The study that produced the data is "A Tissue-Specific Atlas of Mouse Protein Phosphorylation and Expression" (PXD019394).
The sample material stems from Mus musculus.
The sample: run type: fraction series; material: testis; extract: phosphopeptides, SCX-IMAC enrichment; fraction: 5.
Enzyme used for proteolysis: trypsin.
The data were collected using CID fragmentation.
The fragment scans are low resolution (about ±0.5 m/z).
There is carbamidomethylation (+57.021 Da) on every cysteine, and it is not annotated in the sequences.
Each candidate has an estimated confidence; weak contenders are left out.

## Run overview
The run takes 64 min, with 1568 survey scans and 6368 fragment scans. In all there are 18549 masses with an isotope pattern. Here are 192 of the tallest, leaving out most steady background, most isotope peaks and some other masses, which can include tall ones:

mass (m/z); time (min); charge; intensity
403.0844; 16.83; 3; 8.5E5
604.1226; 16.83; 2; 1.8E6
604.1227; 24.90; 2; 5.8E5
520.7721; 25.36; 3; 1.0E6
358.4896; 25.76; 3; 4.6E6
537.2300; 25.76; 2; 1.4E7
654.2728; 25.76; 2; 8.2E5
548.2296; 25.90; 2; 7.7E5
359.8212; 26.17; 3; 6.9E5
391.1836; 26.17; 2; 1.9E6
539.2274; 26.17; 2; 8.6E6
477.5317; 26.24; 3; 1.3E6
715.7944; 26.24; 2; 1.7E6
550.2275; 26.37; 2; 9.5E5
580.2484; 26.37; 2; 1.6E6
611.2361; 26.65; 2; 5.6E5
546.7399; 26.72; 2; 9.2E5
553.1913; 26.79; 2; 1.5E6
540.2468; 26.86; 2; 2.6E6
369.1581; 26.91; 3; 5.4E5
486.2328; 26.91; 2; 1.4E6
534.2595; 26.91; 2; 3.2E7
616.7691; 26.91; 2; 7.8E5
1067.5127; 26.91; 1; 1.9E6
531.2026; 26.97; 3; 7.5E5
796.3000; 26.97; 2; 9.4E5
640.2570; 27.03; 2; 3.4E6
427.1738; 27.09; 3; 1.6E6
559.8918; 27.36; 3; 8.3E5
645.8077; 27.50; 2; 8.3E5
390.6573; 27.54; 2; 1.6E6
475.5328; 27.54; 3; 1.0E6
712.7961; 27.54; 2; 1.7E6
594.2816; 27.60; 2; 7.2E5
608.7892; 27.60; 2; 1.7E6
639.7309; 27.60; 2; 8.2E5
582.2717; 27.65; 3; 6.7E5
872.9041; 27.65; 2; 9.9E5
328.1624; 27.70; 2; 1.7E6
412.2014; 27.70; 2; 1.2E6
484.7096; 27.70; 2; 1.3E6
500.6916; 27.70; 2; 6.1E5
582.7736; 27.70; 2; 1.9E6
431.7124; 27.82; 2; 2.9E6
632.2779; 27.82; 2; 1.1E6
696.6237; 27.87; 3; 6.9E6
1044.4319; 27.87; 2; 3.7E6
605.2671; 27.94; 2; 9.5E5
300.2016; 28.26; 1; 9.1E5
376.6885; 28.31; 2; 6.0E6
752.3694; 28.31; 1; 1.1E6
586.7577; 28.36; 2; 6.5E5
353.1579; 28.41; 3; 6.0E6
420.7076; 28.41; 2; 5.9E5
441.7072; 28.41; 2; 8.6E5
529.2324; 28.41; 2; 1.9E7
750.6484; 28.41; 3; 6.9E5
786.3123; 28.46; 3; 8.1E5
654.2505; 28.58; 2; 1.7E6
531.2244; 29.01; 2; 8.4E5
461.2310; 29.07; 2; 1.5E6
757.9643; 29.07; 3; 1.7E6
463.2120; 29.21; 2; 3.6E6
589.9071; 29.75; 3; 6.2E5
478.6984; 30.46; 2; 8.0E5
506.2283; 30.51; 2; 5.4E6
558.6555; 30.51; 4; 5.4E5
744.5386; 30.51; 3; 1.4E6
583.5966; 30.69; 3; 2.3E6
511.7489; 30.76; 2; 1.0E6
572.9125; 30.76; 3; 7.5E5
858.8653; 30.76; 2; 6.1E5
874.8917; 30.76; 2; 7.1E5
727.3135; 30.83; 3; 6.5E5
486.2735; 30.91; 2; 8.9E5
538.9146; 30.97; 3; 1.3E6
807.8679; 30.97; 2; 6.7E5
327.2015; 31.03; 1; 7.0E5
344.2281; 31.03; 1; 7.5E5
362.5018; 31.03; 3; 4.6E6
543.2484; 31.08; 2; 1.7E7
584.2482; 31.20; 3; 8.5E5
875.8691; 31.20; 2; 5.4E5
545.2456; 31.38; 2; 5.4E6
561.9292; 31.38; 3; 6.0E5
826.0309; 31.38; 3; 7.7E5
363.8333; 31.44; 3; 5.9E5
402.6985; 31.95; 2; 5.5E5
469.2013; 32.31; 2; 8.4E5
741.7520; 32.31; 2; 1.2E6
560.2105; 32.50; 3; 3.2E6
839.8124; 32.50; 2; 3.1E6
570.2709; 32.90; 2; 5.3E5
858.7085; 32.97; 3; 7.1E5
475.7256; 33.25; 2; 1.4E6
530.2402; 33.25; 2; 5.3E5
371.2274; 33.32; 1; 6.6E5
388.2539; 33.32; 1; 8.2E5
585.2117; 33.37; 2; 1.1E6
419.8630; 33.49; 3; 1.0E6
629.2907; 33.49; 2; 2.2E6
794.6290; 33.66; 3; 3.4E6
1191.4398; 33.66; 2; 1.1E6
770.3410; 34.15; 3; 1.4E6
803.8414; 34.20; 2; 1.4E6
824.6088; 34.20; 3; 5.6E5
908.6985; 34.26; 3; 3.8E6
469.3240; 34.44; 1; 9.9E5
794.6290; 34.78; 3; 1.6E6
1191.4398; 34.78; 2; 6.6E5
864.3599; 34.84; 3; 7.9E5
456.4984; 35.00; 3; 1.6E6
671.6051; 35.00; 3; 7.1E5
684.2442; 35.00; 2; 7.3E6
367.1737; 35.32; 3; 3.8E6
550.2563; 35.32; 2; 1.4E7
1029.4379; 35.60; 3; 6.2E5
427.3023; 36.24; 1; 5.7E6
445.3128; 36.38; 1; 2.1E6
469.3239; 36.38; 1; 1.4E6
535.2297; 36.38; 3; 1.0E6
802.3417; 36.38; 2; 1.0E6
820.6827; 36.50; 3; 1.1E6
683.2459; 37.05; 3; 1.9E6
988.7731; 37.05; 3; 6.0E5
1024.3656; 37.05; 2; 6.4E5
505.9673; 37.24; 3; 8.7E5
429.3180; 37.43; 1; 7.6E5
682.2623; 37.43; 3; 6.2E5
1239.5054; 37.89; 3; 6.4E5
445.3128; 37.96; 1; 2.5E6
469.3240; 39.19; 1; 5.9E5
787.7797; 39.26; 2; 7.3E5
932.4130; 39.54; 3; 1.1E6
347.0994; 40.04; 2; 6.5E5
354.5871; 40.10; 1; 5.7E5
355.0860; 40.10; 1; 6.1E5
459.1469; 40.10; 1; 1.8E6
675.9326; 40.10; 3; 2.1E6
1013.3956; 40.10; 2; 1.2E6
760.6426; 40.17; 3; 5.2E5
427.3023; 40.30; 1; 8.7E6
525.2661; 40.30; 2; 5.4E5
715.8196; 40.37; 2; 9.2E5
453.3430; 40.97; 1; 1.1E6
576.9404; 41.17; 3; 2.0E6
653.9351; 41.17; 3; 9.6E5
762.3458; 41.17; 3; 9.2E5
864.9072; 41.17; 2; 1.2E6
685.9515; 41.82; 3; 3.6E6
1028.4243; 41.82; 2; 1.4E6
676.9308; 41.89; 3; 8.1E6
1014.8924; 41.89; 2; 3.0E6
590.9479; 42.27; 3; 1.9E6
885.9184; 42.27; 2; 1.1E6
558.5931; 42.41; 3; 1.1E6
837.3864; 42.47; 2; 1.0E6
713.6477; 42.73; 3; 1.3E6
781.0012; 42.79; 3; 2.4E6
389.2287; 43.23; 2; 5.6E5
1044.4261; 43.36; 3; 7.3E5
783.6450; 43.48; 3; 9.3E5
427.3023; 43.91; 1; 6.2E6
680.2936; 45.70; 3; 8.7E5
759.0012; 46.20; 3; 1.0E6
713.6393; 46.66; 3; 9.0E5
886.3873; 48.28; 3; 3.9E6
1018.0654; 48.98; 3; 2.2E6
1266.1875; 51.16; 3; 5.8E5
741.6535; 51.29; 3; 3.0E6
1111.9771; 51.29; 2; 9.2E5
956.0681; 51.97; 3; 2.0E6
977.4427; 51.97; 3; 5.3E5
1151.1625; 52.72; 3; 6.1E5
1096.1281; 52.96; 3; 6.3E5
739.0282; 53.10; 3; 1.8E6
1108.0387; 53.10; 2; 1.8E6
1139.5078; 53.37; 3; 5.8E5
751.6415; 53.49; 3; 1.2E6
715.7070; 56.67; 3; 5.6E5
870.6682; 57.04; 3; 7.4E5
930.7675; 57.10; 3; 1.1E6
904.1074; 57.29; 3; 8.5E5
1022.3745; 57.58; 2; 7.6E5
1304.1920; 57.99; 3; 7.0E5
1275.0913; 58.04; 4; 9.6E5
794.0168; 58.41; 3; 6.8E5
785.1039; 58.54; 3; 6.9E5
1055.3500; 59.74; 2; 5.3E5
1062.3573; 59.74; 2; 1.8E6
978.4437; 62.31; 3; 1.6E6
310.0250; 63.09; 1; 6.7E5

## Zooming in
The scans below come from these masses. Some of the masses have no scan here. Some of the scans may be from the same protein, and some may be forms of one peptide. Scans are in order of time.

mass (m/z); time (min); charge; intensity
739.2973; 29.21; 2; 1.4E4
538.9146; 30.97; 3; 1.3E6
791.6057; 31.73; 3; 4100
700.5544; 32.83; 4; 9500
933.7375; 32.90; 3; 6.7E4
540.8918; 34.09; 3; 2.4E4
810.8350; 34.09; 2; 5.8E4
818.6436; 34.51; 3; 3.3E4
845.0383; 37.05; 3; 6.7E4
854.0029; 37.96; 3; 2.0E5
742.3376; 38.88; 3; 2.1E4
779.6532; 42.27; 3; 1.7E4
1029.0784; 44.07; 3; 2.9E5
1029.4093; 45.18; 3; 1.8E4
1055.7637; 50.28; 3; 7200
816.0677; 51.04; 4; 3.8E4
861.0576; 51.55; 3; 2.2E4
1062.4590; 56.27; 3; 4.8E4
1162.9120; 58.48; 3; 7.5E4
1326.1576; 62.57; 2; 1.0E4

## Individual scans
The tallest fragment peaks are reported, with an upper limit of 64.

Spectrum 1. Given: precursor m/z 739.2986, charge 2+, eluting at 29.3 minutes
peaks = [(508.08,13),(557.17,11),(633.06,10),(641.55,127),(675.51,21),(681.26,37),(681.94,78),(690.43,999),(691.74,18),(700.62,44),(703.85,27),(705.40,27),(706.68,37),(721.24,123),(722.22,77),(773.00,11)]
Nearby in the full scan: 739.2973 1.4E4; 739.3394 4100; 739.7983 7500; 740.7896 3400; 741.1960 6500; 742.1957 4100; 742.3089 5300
Peak labels: 705.40 y6, 690.43 p-H3PO4++
Suggested sequence: [Gln->pyro-Glu]-QQAS[Phospho]KS[Phospho]PYNGVR
Probability: 0.60
From: Cyclin-L1 (Ccnl1, Q52KE7), if the peptide is right

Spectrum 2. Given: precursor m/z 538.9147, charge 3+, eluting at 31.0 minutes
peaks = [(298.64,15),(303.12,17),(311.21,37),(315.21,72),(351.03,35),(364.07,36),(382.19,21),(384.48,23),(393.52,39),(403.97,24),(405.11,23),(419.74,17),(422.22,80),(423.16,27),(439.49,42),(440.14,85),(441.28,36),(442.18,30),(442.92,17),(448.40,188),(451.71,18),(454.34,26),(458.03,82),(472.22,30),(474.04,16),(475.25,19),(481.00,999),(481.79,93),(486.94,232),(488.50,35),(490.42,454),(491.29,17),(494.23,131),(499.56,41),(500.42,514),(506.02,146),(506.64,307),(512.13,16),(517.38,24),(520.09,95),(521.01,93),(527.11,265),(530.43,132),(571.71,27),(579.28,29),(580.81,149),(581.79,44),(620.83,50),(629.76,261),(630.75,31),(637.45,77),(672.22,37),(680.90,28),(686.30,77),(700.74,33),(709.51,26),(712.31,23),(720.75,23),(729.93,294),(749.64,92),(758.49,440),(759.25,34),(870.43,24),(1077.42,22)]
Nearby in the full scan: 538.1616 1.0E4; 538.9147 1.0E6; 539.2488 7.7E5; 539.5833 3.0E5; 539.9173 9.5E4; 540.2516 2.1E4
Peak labels: 315.21 y5++, 1077.42 y9, 629.76 y10++ +T[Phospho], 686.30 y11++ +L, 458.03 y11+++, 729.93 y12++ +S, 486.94 y12+++, 758.49 y13++ +G, 506.02 y13+++, 530.43 y9-H2O++, 580.81 y10-H3PO4++, 637.45 y11-H3PO4++, 680.90 y12-H3PO4++, 709.51 y13-H3PO4++, 440.14 b5-H3PO4, 520.09 b5-H2O, 490.42 y9-H3PO4++ or y8++, 506.64 p-H3PO4+++
Suggested sequence: VGSLT[Phospho]PPSS[Phospho]PKTQR
Probability: 0.50
Other candidates: VGSLTPPS[Phospho]S[Phospho]PKTQR 0.20; VGSLT[Phospho]PPS[Phospho]SPKTQR 0.15; VGSLTPPSS[Phospho]PKT[Phospho]QR 0.10
These differ only in where the modification sits.
From: AP2-associated protein kinase 1 (Aak1, Q3UHJ0)

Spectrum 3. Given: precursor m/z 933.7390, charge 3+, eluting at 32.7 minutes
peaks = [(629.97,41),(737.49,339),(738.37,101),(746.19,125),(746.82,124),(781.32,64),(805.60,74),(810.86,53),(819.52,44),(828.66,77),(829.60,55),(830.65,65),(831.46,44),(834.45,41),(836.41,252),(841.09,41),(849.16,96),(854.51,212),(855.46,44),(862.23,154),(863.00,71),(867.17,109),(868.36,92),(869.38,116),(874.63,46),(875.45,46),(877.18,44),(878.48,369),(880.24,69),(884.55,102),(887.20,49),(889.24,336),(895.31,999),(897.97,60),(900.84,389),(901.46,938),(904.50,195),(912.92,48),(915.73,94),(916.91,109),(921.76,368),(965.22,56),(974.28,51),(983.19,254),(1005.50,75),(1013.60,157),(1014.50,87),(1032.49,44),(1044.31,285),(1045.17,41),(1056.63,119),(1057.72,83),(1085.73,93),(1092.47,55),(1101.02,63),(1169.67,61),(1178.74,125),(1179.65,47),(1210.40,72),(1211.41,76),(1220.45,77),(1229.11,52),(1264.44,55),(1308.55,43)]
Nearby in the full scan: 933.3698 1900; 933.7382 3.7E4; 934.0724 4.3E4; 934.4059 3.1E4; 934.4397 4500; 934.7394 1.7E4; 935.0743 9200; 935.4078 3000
Peak labels: 737.49 y7, 904.50 y8 +S[Phospho], 1005.50 y9 +T, 1092.47 y10 +S, 878.48 y17++, 1013.60 y19++ +RN, 1085.73 y21++ +GS, 1178.74 y23++ +GE, 1229.11 y24++ +T, 867.17 y26+++ +AA, 1308.55 b13, 854.51 b18++, 897.97 b19++ +S, 869.38 y17-H2O++, 1101.02 y22-H3PO4++, 805.60 b18-H3PO4++, 849.16 b19-H3PO4++, 983.19 b21-H3PO4++, 746.82 b15++ or y15++, 901.46 p-H3PO4+++, 738.37 y7 isotope
Suggested sequence: AEAATGEGSRNPS[Phospho]PSSGASTS[Phospho]PPGPTLR
Probability: 0.90
From: Uncharacterized protein C15orf39 homolog (Q3TEI4)

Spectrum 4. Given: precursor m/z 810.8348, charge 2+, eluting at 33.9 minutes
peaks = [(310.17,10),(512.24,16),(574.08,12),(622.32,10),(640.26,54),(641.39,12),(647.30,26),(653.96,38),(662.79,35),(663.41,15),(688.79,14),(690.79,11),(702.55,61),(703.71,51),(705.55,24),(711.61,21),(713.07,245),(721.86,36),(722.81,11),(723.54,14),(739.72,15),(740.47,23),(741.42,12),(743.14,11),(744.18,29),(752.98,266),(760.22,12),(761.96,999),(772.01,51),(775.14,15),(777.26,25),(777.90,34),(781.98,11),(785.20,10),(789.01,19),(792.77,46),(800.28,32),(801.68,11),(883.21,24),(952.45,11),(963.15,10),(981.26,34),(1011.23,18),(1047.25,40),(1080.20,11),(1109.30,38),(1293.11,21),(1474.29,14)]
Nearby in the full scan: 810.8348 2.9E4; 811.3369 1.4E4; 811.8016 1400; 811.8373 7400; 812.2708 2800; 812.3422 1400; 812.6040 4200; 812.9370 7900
Peak labels: 800.28 y6, 981.26 y7 +T[Phospho], 1109.30 y8 +K, 647.30 y10++ +AL, 640.26 b6, 1047.25 b9 +T[Phospho]PE, 883.21 y7-H3PO4, 662.79 y11-H3PO4++, 761.96 p-H3PO4++, 641.39 b6 isotope
Suggested sequence: TPEALKT[Phospho]PES[Phospho]MEK
Probability: 0.99
From: Protein SIX6OS1 (Six6os1, Q9CTN5)

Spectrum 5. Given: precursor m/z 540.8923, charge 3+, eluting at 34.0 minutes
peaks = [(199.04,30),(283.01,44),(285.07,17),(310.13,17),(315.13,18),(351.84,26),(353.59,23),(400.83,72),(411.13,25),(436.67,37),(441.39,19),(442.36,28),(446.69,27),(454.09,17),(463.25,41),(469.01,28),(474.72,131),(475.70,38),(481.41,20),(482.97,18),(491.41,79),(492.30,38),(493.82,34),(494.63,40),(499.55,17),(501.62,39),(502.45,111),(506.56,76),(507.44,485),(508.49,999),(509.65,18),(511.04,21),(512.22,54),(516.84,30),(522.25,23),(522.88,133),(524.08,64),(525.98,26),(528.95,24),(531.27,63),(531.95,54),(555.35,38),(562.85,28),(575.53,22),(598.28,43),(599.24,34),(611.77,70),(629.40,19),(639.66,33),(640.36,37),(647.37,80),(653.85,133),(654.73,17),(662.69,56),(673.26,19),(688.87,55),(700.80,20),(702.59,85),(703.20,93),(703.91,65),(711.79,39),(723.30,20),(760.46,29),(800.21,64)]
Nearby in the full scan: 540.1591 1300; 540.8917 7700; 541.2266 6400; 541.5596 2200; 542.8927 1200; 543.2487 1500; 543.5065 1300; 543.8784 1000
The same neutral mass as scan 4, in a different charge state and at about the same time. The peaks in common include that scan's b6, y6 and y10++.
Peak labels: 703.20 y5, 800.21 y6 +P, 611.77 y9++ +LKT[Phospho], 647.37 y10++ +A, 507.44 y12+++ +PE, 199.04 b2 +TP, 512.22 b5 +EAL, 640.36 b6 +K, 723.30 b7-H3PO4, 688.87 b12-H3PO4++, 508.49 p-H3PO4+++
Suggested sequence: TPEALKT[Phospho]PES[Phospho]MEK
Probability: 0.99
From: Protein SIX6OS1 (Six6os1, Q9CTN5)

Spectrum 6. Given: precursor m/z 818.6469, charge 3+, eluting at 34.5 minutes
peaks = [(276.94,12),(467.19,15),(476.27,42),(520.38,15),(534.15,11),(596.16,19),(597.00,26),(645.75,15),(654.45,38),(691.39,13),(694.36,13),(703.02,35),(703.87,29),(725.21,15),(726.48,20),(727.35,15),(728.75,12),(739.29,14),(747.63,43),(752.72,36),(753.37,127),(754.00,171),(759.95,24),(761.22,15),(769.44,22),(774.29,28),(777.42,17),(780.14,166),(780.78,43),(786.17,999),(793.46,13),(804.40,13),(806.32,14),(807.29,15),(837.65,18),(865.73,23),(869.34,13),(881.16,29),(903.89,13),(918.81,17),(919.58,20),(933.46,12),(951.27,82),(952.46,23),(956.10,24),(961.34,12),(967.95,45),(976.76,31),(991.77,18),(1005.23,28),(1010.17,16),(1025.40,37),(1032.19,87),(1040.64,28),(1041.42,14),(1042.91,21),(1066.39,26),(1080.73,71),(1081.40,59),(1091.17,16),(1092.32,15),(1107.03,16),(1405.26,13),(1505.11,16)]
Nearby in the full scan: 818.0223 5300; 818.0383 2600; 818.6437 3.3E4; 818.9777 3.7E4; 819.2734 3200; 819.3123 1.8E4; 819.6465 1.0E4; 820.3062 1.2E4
Peak labels: 951.27 y7, 476.27 y7++, 1066.39 y8 +D, 967.95 y15++, 1025.40 y16++ +D, 752.72 b12++, 597.00 y10-H3PO4++, 976.76 y16-H3PO4++, 1040.64 y17-H3PO4++, 881.16 b15-H3PO4++, 786.17 p-H3PO4+++, 952.46 y7 isotope
Suggested sequence: LYQDTRGS[Phospho]YGS[Phospho]DPEEEEYR
Probability: 0.50
Other candidates: LYQDTRGS[Phospho]Y[Phospho]GSDPEEEEYR 0.15; LYQDT[Phospho]RGSYGS[Phospho]DPEEEEYR 0.15; LYQDT[Phospho]RGS[Phospho]YGSDPEEEEYR 0.05
These differ only in where the modification sits.
From: Tight junction protein 2 (Tjp2, Q9Z0U1)

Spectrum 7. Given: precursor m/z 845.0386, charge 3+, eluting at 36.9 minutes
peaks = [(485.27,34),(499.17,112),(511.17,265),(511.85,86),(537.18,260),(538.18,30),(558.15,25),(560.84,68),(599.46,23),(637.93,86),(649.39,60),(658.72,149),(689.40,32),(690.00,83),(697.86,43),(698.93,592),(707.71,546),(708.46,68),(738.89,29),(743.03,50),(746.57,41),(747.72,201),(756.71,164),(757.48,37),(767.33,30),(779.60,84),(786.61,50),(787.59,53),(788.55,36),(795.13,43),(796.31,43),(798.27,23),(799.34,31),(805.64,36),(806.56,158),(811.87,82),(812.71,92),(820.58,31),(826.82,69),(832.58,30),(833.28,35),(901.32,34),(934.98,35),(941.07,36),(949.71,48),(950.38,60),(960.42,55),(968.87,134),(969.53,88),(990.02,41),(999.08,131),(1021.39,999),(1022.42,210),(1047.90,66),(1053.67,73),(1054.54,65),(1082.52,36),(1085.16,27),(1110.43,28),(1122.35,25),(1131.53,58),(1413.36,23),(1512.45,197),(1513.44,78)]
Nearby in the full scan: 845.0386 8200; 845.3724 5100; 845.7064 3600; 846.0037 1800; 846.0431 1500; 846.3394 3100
Peak labels: 537.18 y5, 1021.39 y9, 511.17 y9++, 560.84 y10++ +V, 690.00 y13++ +SAT, 968.87 y18++, 1413.36 b13, 1512.45 b14 +V, 637.93 y12-H2O++, 499.17 b5-H3PO4, 658.72 b13-H3PO4++, 747.72 b14-H2O++, 949.71 b18-H3PO4++, 1082.52 b21-H3PO4++, 707.71 b14-H3PO4++ or b13++, 756.71 b14++ or b15-H3PO4++, 999.08 b18++ or y20-H3PO4++, 812.71 p-H3PO4+++, 538.18 y5 isotope, 1022.42 y9 isotope, 1513.44 b14 isotope
Suggested sequence: RS[Phospho]DSAPPS[Phospho]PVSATVPEEEPPAPR
Probability: 0.30
Other candidates: RSDS[Phospho]APPS[Phospho]PVSATVPEEEPPAPR 0.25; RSDSAPPS[Phospho]PVS[Phospho]ATVPEEEPPAPR 0.15; RS[Phospho]DSAPPSPVS[Phospho]ATVPEEEPPAPR 0.05
These differ only in where the modification sits.
From: Junctophilin-2 (Jph2, Q9ET78), if the peptide is right

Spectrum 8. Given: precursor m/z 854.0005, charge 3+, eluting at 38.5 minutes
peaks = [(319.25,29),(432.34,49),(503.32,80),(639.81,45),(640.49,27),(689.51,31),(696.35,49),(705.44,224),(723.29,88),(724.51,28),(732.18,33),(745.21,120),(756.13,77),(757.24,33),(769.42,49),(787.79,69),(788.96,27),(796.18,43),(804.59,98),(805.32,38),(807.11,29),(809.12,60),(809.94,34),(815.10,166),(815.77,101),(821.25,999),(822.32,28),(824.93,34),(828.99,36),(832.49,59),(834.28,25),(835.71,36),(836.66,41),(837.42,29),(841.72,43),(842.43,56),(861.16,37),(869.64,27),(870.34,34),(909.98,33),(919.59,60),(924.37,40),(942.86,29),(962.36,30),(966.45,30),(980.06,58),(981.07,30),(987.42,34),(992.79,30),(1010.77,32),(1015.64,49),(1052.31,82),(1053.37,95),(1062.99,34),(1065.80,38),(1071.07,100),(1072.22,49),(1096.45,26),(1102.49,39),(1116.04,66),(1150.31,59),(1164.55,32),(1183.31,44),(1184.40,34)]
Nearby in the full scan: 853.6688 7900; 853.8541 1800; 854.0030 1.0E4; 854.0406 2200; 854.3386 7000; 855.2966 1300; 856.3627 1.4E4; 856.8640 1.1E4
Peak labels: 319.25 y3 +SGR, 432.34 y4 +L, 503.32 y5 +A, 723.29 y7 +GY, 1096.45 y10 +DEE, 769.42 y14++, 1150.31 b9, 1164.55 b20++, 924.37 b8-H3PO4, 1052.31 b9-H3PO4, 639.81 b11-H3PO4++, 980.06 b17-H3PO4++, 1015.64 b18-H3PO4++, 705.44 y13++ or y7-H2O, 821.25 p-H3PO4+++
Suggested sequence: S[Phospho]RS[Phospho]ESDLSQPESDEEGYALSGR via the M+1 peak
Probability: 0.25
Other candidates: SRS[Phospho]ES[Phospho]DLSQPESDEEGYALSGR via the M+1 peak 0.20; S[Phospho]RSES[Phospho]DLSQPESDEEGYALSGR via the M+1 peak 0.20; SRSES[Phospho]DLS[Phospho]QPESDEEGYALSGR via the M+1 peak 0.10
These differ only in where the modification sits.
From: HECT-type E3 ubiquitin transferase (Herc1, E9PZP8), if the peptide is right

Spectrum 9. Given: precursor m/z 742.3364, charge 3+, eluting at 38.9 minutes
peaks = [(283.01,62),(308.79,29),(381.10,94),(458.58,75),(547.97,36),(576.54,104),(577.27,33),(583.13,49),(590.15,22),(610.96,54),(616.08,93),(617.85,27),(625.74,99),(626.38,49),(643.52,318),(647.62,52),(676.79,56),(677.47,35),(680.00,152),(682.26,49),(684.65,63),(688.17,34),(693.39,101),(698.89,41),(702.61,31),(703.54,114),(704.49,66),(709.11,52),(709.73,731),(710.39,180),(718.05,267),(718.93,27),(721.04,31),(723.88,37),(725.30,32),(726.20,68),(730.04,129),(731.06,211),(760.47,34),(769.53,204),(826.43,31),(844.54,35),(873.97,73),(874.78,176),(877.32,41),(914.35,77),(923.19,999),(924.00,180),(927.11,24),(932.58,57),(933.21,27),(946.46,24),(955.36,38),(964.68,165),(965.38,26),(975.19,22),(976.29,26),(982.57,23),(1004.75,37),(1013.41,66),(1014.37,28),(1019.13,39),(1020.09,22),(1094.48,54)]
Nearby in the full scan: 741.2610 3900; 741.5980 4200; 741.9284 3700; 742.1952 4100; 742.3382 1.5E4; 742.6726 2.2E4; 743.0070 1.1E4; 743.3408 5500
Peak labels: 616.08 y5, 731.06 y6 +D, 625.74 y11++, 682.26 y12++ +L, 769.53 y14++ +SS, 874.78 y16++ +PI, 923.19 y17++ +P, 1013.41 y18++ +T[Phospho], 381.10 b3 +AQT[Phospho], 688.17 b6 +PPI, 975.19 b9 +SSL, 576.54 y11-H3PO4++, 676.79 y13-H3PO4++, 964.68 y18-H3PO4++, 643.52 y18-H3PO4+++, 283.01 b3-H3PO4, 590.15 b6-H3PO4, 877.32 b9-H3PO4, 709.73 p-H3PO4+++
Suggested sequence: AQT[Phospho]PPISSLPAS[Phospho]PSDEVGRR
Probability: 0.95
Other candidates: AQT[Phospho]PPISSLPASPS[Phospho]DEVGRR 0.05
These differ only in where the modification sits.
From: HECT-type E3 ubiquitin transferase (Herc1, E9PZP8)

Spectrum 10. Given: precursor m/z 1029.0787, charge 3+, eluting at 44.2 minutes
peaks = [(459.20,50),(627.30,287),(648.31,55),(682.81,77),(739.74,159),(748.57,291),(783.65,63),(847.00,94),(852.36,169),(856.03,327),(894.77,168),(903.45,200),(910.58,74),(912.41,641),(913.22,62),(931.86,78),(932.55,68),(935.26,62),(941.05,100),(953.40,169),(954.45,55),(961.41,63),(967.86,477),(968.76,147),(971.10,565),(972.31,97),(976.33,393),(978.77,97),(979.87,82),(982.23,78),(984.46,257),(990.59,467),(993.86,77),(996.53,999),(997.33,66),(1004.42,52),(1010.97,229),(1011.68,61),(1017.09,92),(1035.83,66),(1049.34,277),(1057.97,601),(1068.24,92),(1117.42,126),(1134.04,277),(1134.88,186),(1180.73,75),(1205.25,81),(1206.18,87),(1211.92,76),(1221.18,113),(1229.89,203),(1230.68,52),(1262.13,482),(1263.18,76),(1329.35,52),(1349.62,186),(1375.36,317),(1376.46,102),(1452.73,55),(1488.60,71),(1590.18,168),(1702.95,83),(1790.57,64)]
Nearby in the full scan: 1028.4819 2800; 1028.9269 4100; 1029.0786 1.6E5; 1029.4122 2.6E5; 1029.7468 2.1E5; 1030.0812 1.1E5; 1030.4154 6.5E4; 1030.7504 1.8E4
Peak labels: 971.10 y8, 1134.04 y9 +Y, 1205.25 y10 +A, 1262.13 y11 +G, 1375.36 y12 +L, 1790.57 y16, 627.30 b6, 852.36 b8 +PQ, 953.40 b9 +T, 648.31 b13++, 748.57 b15++ +SL, 856.03 b17++ +SQ, 912.41 b18++ +L, 941.05 b19++ +G, 976.33 b20++ +A, 1057.97 b21++ +Y, 1349.62 b26++, 682.81 b14-H2O++, 847.00 b17-H2O++, 903.45 b18-H2O++, 931.86 b19-H2O++, 739.74 b15-NH3++ or b15-H2O++, 967.86 b20-NH3++ or b20-H2O++, 996.53 p-H3PO4+++, 954.45 b9 isotope, 1134.88 y9 isotope, 1263.18 y11 isotope, 1376.46 y12 isotope
Suggested sequence: KADNPTPQTPGTSSLSQLGAYGDS[Phospho]EDSDS[Phospho]
Probability: 0.65
Other candidates: KADNPTPQTPGTSSLSQLGAYGDS[Phospho]EDS[Phospho]DS 0.20; KADNPTPQTPGTSSLSQLGAYGDSEDS[Phospho]DS[Phospho] 0.05
These differ only in where the modification sits.
From: Splicing factor YJU2 (Yju2, Q9D6J3)

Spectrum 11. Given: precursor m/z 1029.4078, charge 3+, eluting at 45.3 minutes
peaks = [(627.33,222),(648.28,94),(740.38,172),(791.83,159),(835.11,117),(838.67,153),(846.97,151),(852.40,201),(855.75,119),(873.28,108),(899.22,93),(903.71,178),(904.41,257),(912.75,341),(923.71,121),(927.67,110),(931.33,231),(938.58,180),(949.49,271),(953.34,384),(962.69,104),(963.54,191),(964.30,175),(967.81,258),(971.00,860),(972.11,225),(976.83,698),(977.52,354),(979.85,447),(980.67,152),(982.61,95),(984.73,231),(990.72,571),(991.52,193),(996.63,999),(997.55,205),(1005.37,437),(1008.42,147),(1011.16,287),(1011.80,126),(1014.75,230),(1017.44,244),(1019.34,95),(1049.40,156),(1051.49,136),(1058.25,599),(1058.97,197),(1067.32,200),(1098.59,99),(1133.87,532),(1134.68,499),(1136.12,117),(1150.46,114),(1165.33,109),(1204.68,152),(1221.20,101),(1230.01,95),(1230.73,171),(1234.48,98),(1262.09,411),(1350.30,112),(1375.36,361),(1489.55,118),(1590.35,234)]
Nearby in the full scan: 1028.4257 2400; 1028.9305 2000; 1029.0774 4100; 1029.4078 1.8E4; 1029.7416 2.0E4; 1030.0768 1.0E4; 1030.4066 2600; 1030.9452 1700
Peak labels: 971.00 y8, 1133.87 y9 +Y, 1262.09 y11 +GA, 1375.36 y12 +L, 1590.35 y14 +SQ, 627.33 b6, 852.40 b8 +PQ, 953.34 b9 +T, 648.28 b13++, 791.83 b16++ +SLS, 855.75 b17++ +Q, 912.75 b18++ +L, 976.83 b20++ +GA, 1058.25 b21++ +Y, 846.97 b17-H2O++, 996.63 p-H3PO4+++, 972.11 y8 isotope
Suggested sequence: KADNPTPQTPGTSSLSQLGAYGDS[Phospho]EDS[Phospho]DS via the M+1 peak
Probability: 0.50
Other candidates: KADNPTPQTPGTSSLSQLGAYGDS[Phospho]EDSDS[Phospho] via the M+1 peak 0.20; KADNPTPQTPGTSSLSQLGAYGDSEDS[Phospho]DS[Phospho] via the M+1 peak 0.05
These differ only in where the modification sits.
From: Splicing factor YJU2 (Yju2, Q9D6J3), if the peptide is right

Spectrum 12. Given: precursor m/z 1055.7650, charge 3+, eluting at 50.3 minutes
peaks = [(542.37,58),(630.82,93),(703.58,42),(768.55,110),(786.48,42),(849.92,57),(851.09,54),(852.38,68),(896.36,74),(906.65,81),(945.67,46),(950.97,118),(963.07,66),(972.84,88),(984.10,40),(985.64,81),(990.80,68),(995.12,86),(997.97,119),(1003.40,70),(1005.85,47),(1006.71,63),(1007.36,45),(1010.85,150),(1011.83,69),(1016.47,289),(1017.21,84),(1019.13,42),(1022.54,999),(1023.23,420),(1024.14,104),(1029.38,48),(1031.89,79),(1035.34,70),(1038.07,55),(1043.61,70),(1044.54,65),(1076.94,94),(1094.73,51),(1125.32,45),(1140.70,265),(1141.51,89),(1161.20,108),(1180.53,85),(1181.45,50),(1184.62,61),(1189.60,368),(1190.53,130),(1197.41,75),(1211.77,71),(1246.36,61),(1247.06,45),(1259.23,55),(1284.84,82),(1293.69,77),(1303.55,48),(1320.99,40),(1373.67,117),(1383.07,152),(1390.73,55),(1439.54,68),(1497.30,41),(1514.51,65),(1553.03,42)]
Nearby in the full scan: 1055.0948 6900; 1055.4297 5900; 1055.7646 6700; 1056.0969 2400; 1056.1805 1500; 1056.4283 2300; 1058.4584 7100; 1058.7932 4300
Peak labels: 849.92 y14++, 950.97 y16++ +SD, 1125.32 y19++ +YAD, 1161.20 y20++ +A, 1189.60 y21++ +G, 997.97 y27+++, 786.48 b8, 995.12 y18-H3PO4++, 1140.70 y21-H3PO4++, 1180.53 y21-H2O++, 1373.67 y24-H2O++, 768.55 b8-H2O or y20-H2O+++, 1022.54 p-H3PO4+++
Suggested sequence: ATGGLCLLGAYADSDDDESDVS[Phospho]EKTAQS[Phospho]K via the M+2 peak
Probability: 0.15
Other candidates: ATGGLCLLGAYADSDDDES[Phospho]DVSEKTAQS[Phospho]K via the M+2 peak 0.15; ATGGLCLLGAYADS[Phospho]DDDESDVSEKTAQS[Phospho]K via the M+2 peak 0.10; ATGGLCLLGAYADSDDDES[Phospho]DVS[Phospho]EKTAQSK via the M+2 peak 0.10
These differ only in where the modification sits.
From: Formin-binding protein 4 (Fnbp4, Q6ZQ03), if the peptide is right

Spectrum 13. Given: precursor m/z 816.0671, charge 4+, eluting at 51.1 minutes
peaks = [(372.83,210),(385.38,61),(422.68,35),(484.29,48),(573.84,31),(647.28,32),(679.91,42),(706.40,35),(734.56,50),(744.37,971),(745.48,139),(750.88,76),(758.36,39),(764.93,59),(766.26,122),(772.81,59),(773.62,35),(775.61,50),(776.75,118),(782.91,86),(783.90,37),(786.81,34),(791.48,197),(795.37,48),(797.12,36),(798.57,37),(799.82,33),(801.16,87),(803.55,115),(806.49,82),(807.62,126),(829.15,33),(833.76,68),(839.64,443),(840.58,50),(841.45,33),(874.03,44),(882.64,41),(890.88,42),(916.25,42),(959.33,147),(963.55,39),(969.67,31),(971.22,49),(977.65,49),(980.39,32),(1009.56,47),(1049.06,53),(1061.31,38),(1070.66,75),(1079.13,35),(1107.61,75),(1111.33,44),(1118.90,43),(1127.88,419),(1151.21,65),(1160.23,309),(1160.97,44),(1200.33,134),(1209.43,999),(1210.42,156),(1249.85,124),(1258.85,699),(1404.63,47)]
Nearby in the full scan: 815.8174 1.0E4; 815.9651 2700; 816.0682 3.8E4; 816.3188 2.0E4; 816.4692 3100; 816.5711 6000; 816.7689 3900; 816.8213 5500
Peak labels: 385.38 y3 +PLR, 484.29 y4 +V, 744.37 y6 +PY, 372.83 y6++, 807.62 y19+++, 890.88 b16++, 1127.88 b20++, 1209.43 b21++ +Y, 1258.85 b22++ +V, 1079.13 b20-H3PO4++, 1160.23 b21-H3PO4++, 1200.33 b21-H2O++, 1249.85 b22-H2O++, 791.48 p-H3PO4++++, 745.48 y6 isotope
Suggested sequence: ADEAT[Phospho]AGGSRS[Phospho]EDEDEDDEDYVPYVPLR via the M+1 peak
Probability: 0.40
Other candidates: ADEAT[Phospho]AGGS[Phospho]RSEDEDEDDEDYVPYVPLR via the M+1 peak 0.30; ADEATAGGS[Phospho]RS[Phospho]EDEDEDDEDYVPYVPLR via the M+1 peak 0.15
These differ only in where the modification sits.
From: Probable ATP-dependent RNA helicase DDX41 (Ddx41, Q91VN6)

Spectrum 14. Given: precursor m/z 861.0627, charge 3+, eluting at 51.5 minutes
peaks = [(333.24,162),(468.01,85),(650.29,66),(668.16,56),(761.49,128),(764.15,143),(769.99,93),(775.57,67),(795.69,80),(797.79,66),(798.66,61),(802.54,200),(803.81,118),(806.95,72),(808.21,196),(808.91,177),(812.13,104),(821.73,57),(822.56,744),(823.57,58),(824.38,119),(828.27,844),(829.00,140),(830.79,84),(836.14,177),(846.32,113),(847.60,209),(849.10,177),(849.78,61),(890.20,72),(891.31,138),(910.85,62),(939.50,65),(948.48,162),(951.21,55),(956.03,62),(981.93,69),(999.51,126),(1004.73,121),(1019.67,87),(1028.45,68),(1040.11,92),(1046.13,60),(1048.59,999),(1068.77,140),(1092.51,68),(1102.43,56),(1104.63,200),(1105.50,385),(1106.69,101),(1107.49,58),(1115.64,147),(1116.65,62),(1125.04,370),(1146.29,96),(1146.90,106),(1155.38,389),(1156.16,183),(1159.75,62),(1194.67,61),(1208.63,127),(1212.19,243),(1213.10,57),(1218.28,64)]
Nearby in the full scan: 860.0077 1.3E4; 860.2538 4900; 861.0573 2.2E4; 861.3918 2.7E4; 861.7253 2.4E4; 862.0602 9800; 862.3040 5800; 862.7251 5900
Peak labels: 333.24 y3 +SVK, 761.49 y7, 764.15 y13++, 847.60 y14++ +S[Phospho], 891.31 y15++ +S, 948.48 y16++ +D, 1004.73 y17++ +L, 1048.59 y18++ +S, 1155.38 y20++ +TL, 1212.19 y21++ +L, 846.32 b15++, 910.85 b16++ +E, 1068.77 b19++ +SEV, 1125.04 b20++ +I, 1218.28 b22++ +SV, 939.50 y16-H2O++, 956.03 y17-H3PO4++, 999.51 y18-H3PO4++, 1019.67 y9 or b19-H3PO4++, 828.27 p-H3PO4+++
Suggested sequence: SALTLSLDSS[Phospho]PKS[Phospho]DEESEVISVK
Probability: 0.75
Other candidates: SALTLSLDS[Phospho]S[Phospho]PKSDEESEVISVK 0.10; SALTLSLDS[Phospho]SPKS[Phospho]DEESEVISVK 0.05
These differ only in where the modification sits.
From: DNA excision repair protein ERCC-6-like (Ercc6l, Q8BHK9)

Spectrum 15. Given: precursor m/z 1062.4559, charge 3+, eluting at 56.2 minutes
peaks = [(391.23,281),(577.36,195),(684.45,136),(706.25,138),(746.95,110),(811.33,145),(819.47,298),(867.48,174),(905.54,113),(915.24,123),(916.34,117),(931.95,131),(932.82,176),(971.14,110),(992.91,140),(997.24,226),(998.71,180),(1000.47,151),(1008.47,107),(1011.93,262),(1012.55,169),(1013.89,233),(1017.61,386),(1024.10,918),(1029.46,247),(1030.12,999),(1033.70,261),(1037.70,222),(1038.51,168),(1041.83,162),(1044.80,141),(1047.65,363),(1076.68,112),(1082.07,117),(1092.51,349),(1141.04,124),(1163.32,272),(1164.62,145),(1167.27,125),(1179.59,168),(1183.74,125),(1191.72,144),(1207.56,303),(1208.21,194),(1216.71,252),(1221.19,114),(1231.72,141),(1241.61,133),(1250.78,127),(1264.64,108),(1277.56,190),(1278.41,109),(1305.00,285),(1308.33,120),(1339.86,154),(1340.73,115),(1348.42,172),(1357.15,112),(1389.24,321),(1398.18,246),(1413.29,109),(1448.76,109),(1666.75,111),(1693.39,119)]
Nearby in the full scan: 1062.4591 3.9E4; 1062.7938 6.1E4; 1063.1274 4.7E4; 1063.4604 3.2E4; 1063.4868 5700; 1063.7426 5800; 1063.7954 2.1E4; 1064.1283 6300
Peak labels: 391.23 y3 +SER, 577.36 y5 +SV, 706.25 y6 +E, 819.47 y7 +L, 1092.51 y9 +CI, 1277.56 y11 +NA, 746.95 y13++ +SQ, 867.48 y15++ +KL, 1221.19 y20++, 1413.29 y24++, 1011.93 b18++, 1047.65 b19++ +A, 1305.00 b23++, 1398.18 b25++ +SV, 1207.56 y21-H3PO4++, 998.71 b19-H3PO4++, 1191.72 b22-H3PO4++, 1231.72 b22-H2O++, 1389.24 b25-H2O++, 1030.12 p-H3PO4+++, 1278.41 y11 isotope
Suggested sequence: ASSDLSIAS[Phospho]S[Phospho]EEDKLSQNACILESVSER
Probability: 0.15
Other candidates: AS[Phospho]SDLS[Phospho]IASSEEDKLSQNACILESVSER 0.10; ASS[Phospho]DLS[Phospho]IASSEEDKLSQNACILESVSER 0.10; ASSDLSIAS[Phospho]SEEDKLS[Phospho]QNACILESVSER 0.10
These differ only in where the modification sits.
From: STE20-like serine/threonine-protein kinase (Slk, O54988), if the peptide is right

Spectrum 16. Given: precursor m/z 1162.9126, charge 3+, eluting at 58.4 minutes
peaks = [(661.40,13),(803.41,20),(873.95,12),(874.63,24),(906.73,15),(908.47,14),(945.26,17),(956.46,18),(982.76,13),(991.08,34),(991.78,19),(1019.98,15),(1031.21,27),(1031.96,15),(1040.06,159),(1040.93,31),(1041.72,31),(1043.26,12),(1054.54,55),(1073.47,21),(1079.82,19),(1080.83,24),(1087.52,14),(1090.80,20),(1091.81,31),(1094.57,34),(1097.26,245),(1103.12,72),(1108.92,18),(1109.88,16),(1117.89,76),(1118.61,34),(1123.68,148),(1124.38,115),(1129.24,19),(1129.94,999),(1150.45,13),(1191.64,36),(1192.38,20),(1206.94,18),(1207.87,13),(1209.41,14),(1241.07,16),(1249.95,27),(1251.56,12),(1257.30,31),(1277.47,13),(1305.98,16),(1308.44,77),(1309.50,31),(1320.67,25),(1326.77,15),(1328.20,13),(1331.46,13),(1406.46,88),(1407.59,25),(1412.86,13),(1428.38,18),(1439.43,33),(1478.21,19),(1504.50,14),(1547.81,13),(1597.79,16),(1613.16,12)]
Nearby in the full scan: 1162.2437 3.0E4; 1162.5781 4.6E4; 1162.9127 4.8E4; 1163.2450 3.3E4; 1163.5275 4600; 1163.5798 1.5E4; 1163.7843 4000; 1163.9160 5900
Peak labels: 803.41 y8, 1073.47 y11 +QAA, 1040.06 y20++, 1117.89 y22++ +GV, 1191.64 y23++ +F, 1124.38 y32+++, 1406.46 b13, 991.08 y20-H3PO4++, 1308.44 b13-H3PO4, 1257.30 b24-H3PO4++, 1129.94 p-H3PO4+++, 1309.50 b13-H3PO4 isotope, 1407.59 b13 isotope
Suggested sequence: ILS[Phospho]DVTHSAVFGVPASKS[Phospho]TQLLQAAAAEASLNK via the M+2 peak
Probability: 0.30
Other candidates: ILS[Phospho]DVTHSAVFGVPAS[Phospho]KSTQLLQAAAAEASLNK via the M+2 peak 0.20; ILS[Phospho]DVTHSAVFGVPASKST[Phospho]QLLQAAAAEASLNK via the M+2 peak 0.15; ILSDVT[Phospho]HSAVFGVPASKS[Phospho]TQLLQAAAAEASLNK via the M+2 peak 0.10
These differ only in where the modification sits.
From: AP2-associated protein kinase 1 (Aak1, Q3UHJ0), if the peptide is right

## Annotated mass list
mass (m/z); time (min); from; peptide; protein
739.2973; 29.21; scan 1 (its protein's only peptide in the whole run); [Gln->pyro-Glu]-QQAS[Phospho]KS[Phospho]PYNGVR (uncertain); Ccnl1, if the peptide is right (rests on one peptide)
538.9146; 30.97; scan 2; VGSLT[Phospho]PPSS[Phospho]PKTQR (site uncertain); Aak1
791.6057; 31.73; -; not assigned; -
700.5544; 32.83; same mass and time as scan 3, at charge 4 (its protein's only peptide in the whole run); AEAATGEGSRNPS[Phospho]PSSGASTS[Phospho]PPGPTLR; Uncharacterized protein C15orf39 homolog (Q3TEI4) (rests on one peptide)
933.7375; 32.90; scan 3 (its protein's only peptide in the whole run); AEAATGEGSRNPS[Phospho]PSSGASTS[Phospho]PPGPTLR; Uncharacterized protein C15orf39 homolog (Q3TEI4) (rests on one peptide)
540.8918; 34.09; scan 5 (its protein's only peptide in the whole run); TPEALKT[Phospho]PES[Phospho]MEK; Six6os1 (rests on one peptide)
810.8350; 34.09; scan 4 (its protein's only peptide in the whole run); TPEALKT[Phospho]PES[Phospho]MEK; Six6os1 (rests on one peptide)
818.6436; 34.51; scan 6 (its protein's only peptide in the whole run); LYQDTRGS[Phospho]YGS[Phospho]DPEEEEYR (site uncertain); Tjp2 (rests on one peptide)
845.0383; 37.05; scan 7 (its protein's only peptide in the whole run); RS[Phospho]DSAPPS[Phospho]PVSATVPEEEPPAPR (only a guess); Jph2, if the peptide is right (rests on one peptide)
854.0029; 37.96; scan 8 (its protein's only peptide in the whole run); S[Phospho]RS[Phospho]ESDLSQPESDEEGYALSGR via the M+1 peak (only a guess); Herc1, if the peptide is right (rests on one peptide)
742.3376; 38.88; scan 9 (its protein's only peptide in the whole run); AQT[Phospho]PPISSLPAS[Phospho]PSDEVGRR (site uncertain); Herc1 (rests on one peptide)
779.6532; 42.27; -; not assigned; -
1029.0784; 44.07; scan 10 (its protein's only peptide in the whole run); KADNPTPQTPGTSSLSQLGAYGDS[Phospho]EDSDS[Phospho] (site uncertain); Yju2 (rests on one peptide)
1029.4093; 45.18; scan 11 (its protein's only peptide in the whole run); KADNPTPQTPGTSSLSQLGAYGDS[Phospho]EDS[Phospho]DS via the M+1 peak (uncertain); Yju2, if the peptide is right (rests on one peptide)
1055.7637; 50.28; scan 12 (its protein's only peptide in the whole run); ATGGLCLLGAYADSDDDESDVS[Phospho]EKTAQS[Phospho]K via the M+2 peak (only a guess); Fnbp4, if the peptide is right (rests on one peptide)
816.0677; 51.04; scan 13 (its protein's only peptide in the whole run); ADEAT[Phospho]AGGSRS[Phospho]EDEDEDDEDYVPYVPLR via the M+1 peak (site uncertain); Ddx41 (rests on one peptide)
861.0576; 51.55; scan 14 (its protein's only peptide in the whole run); SALTLSLDSS[Phospho]PKS[Phospho]DEESEVISVK (site uncertain); Ercc6l (rests on one peptide)
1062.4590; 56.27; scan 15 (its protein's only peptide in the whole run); ASSDLSIAS[Phospho]S[Phospho]EEDKLSQNACILESVSER (only a guess); Slk, if the peptide is right (rests on one peptide)
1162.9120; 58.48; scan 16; ILS[Phospho]DVTHSAVFGVPASKS[Phospho]TQLLQAAAAEASLNK via the M+2 peak (only a guess); Aak1, if the peptide is right
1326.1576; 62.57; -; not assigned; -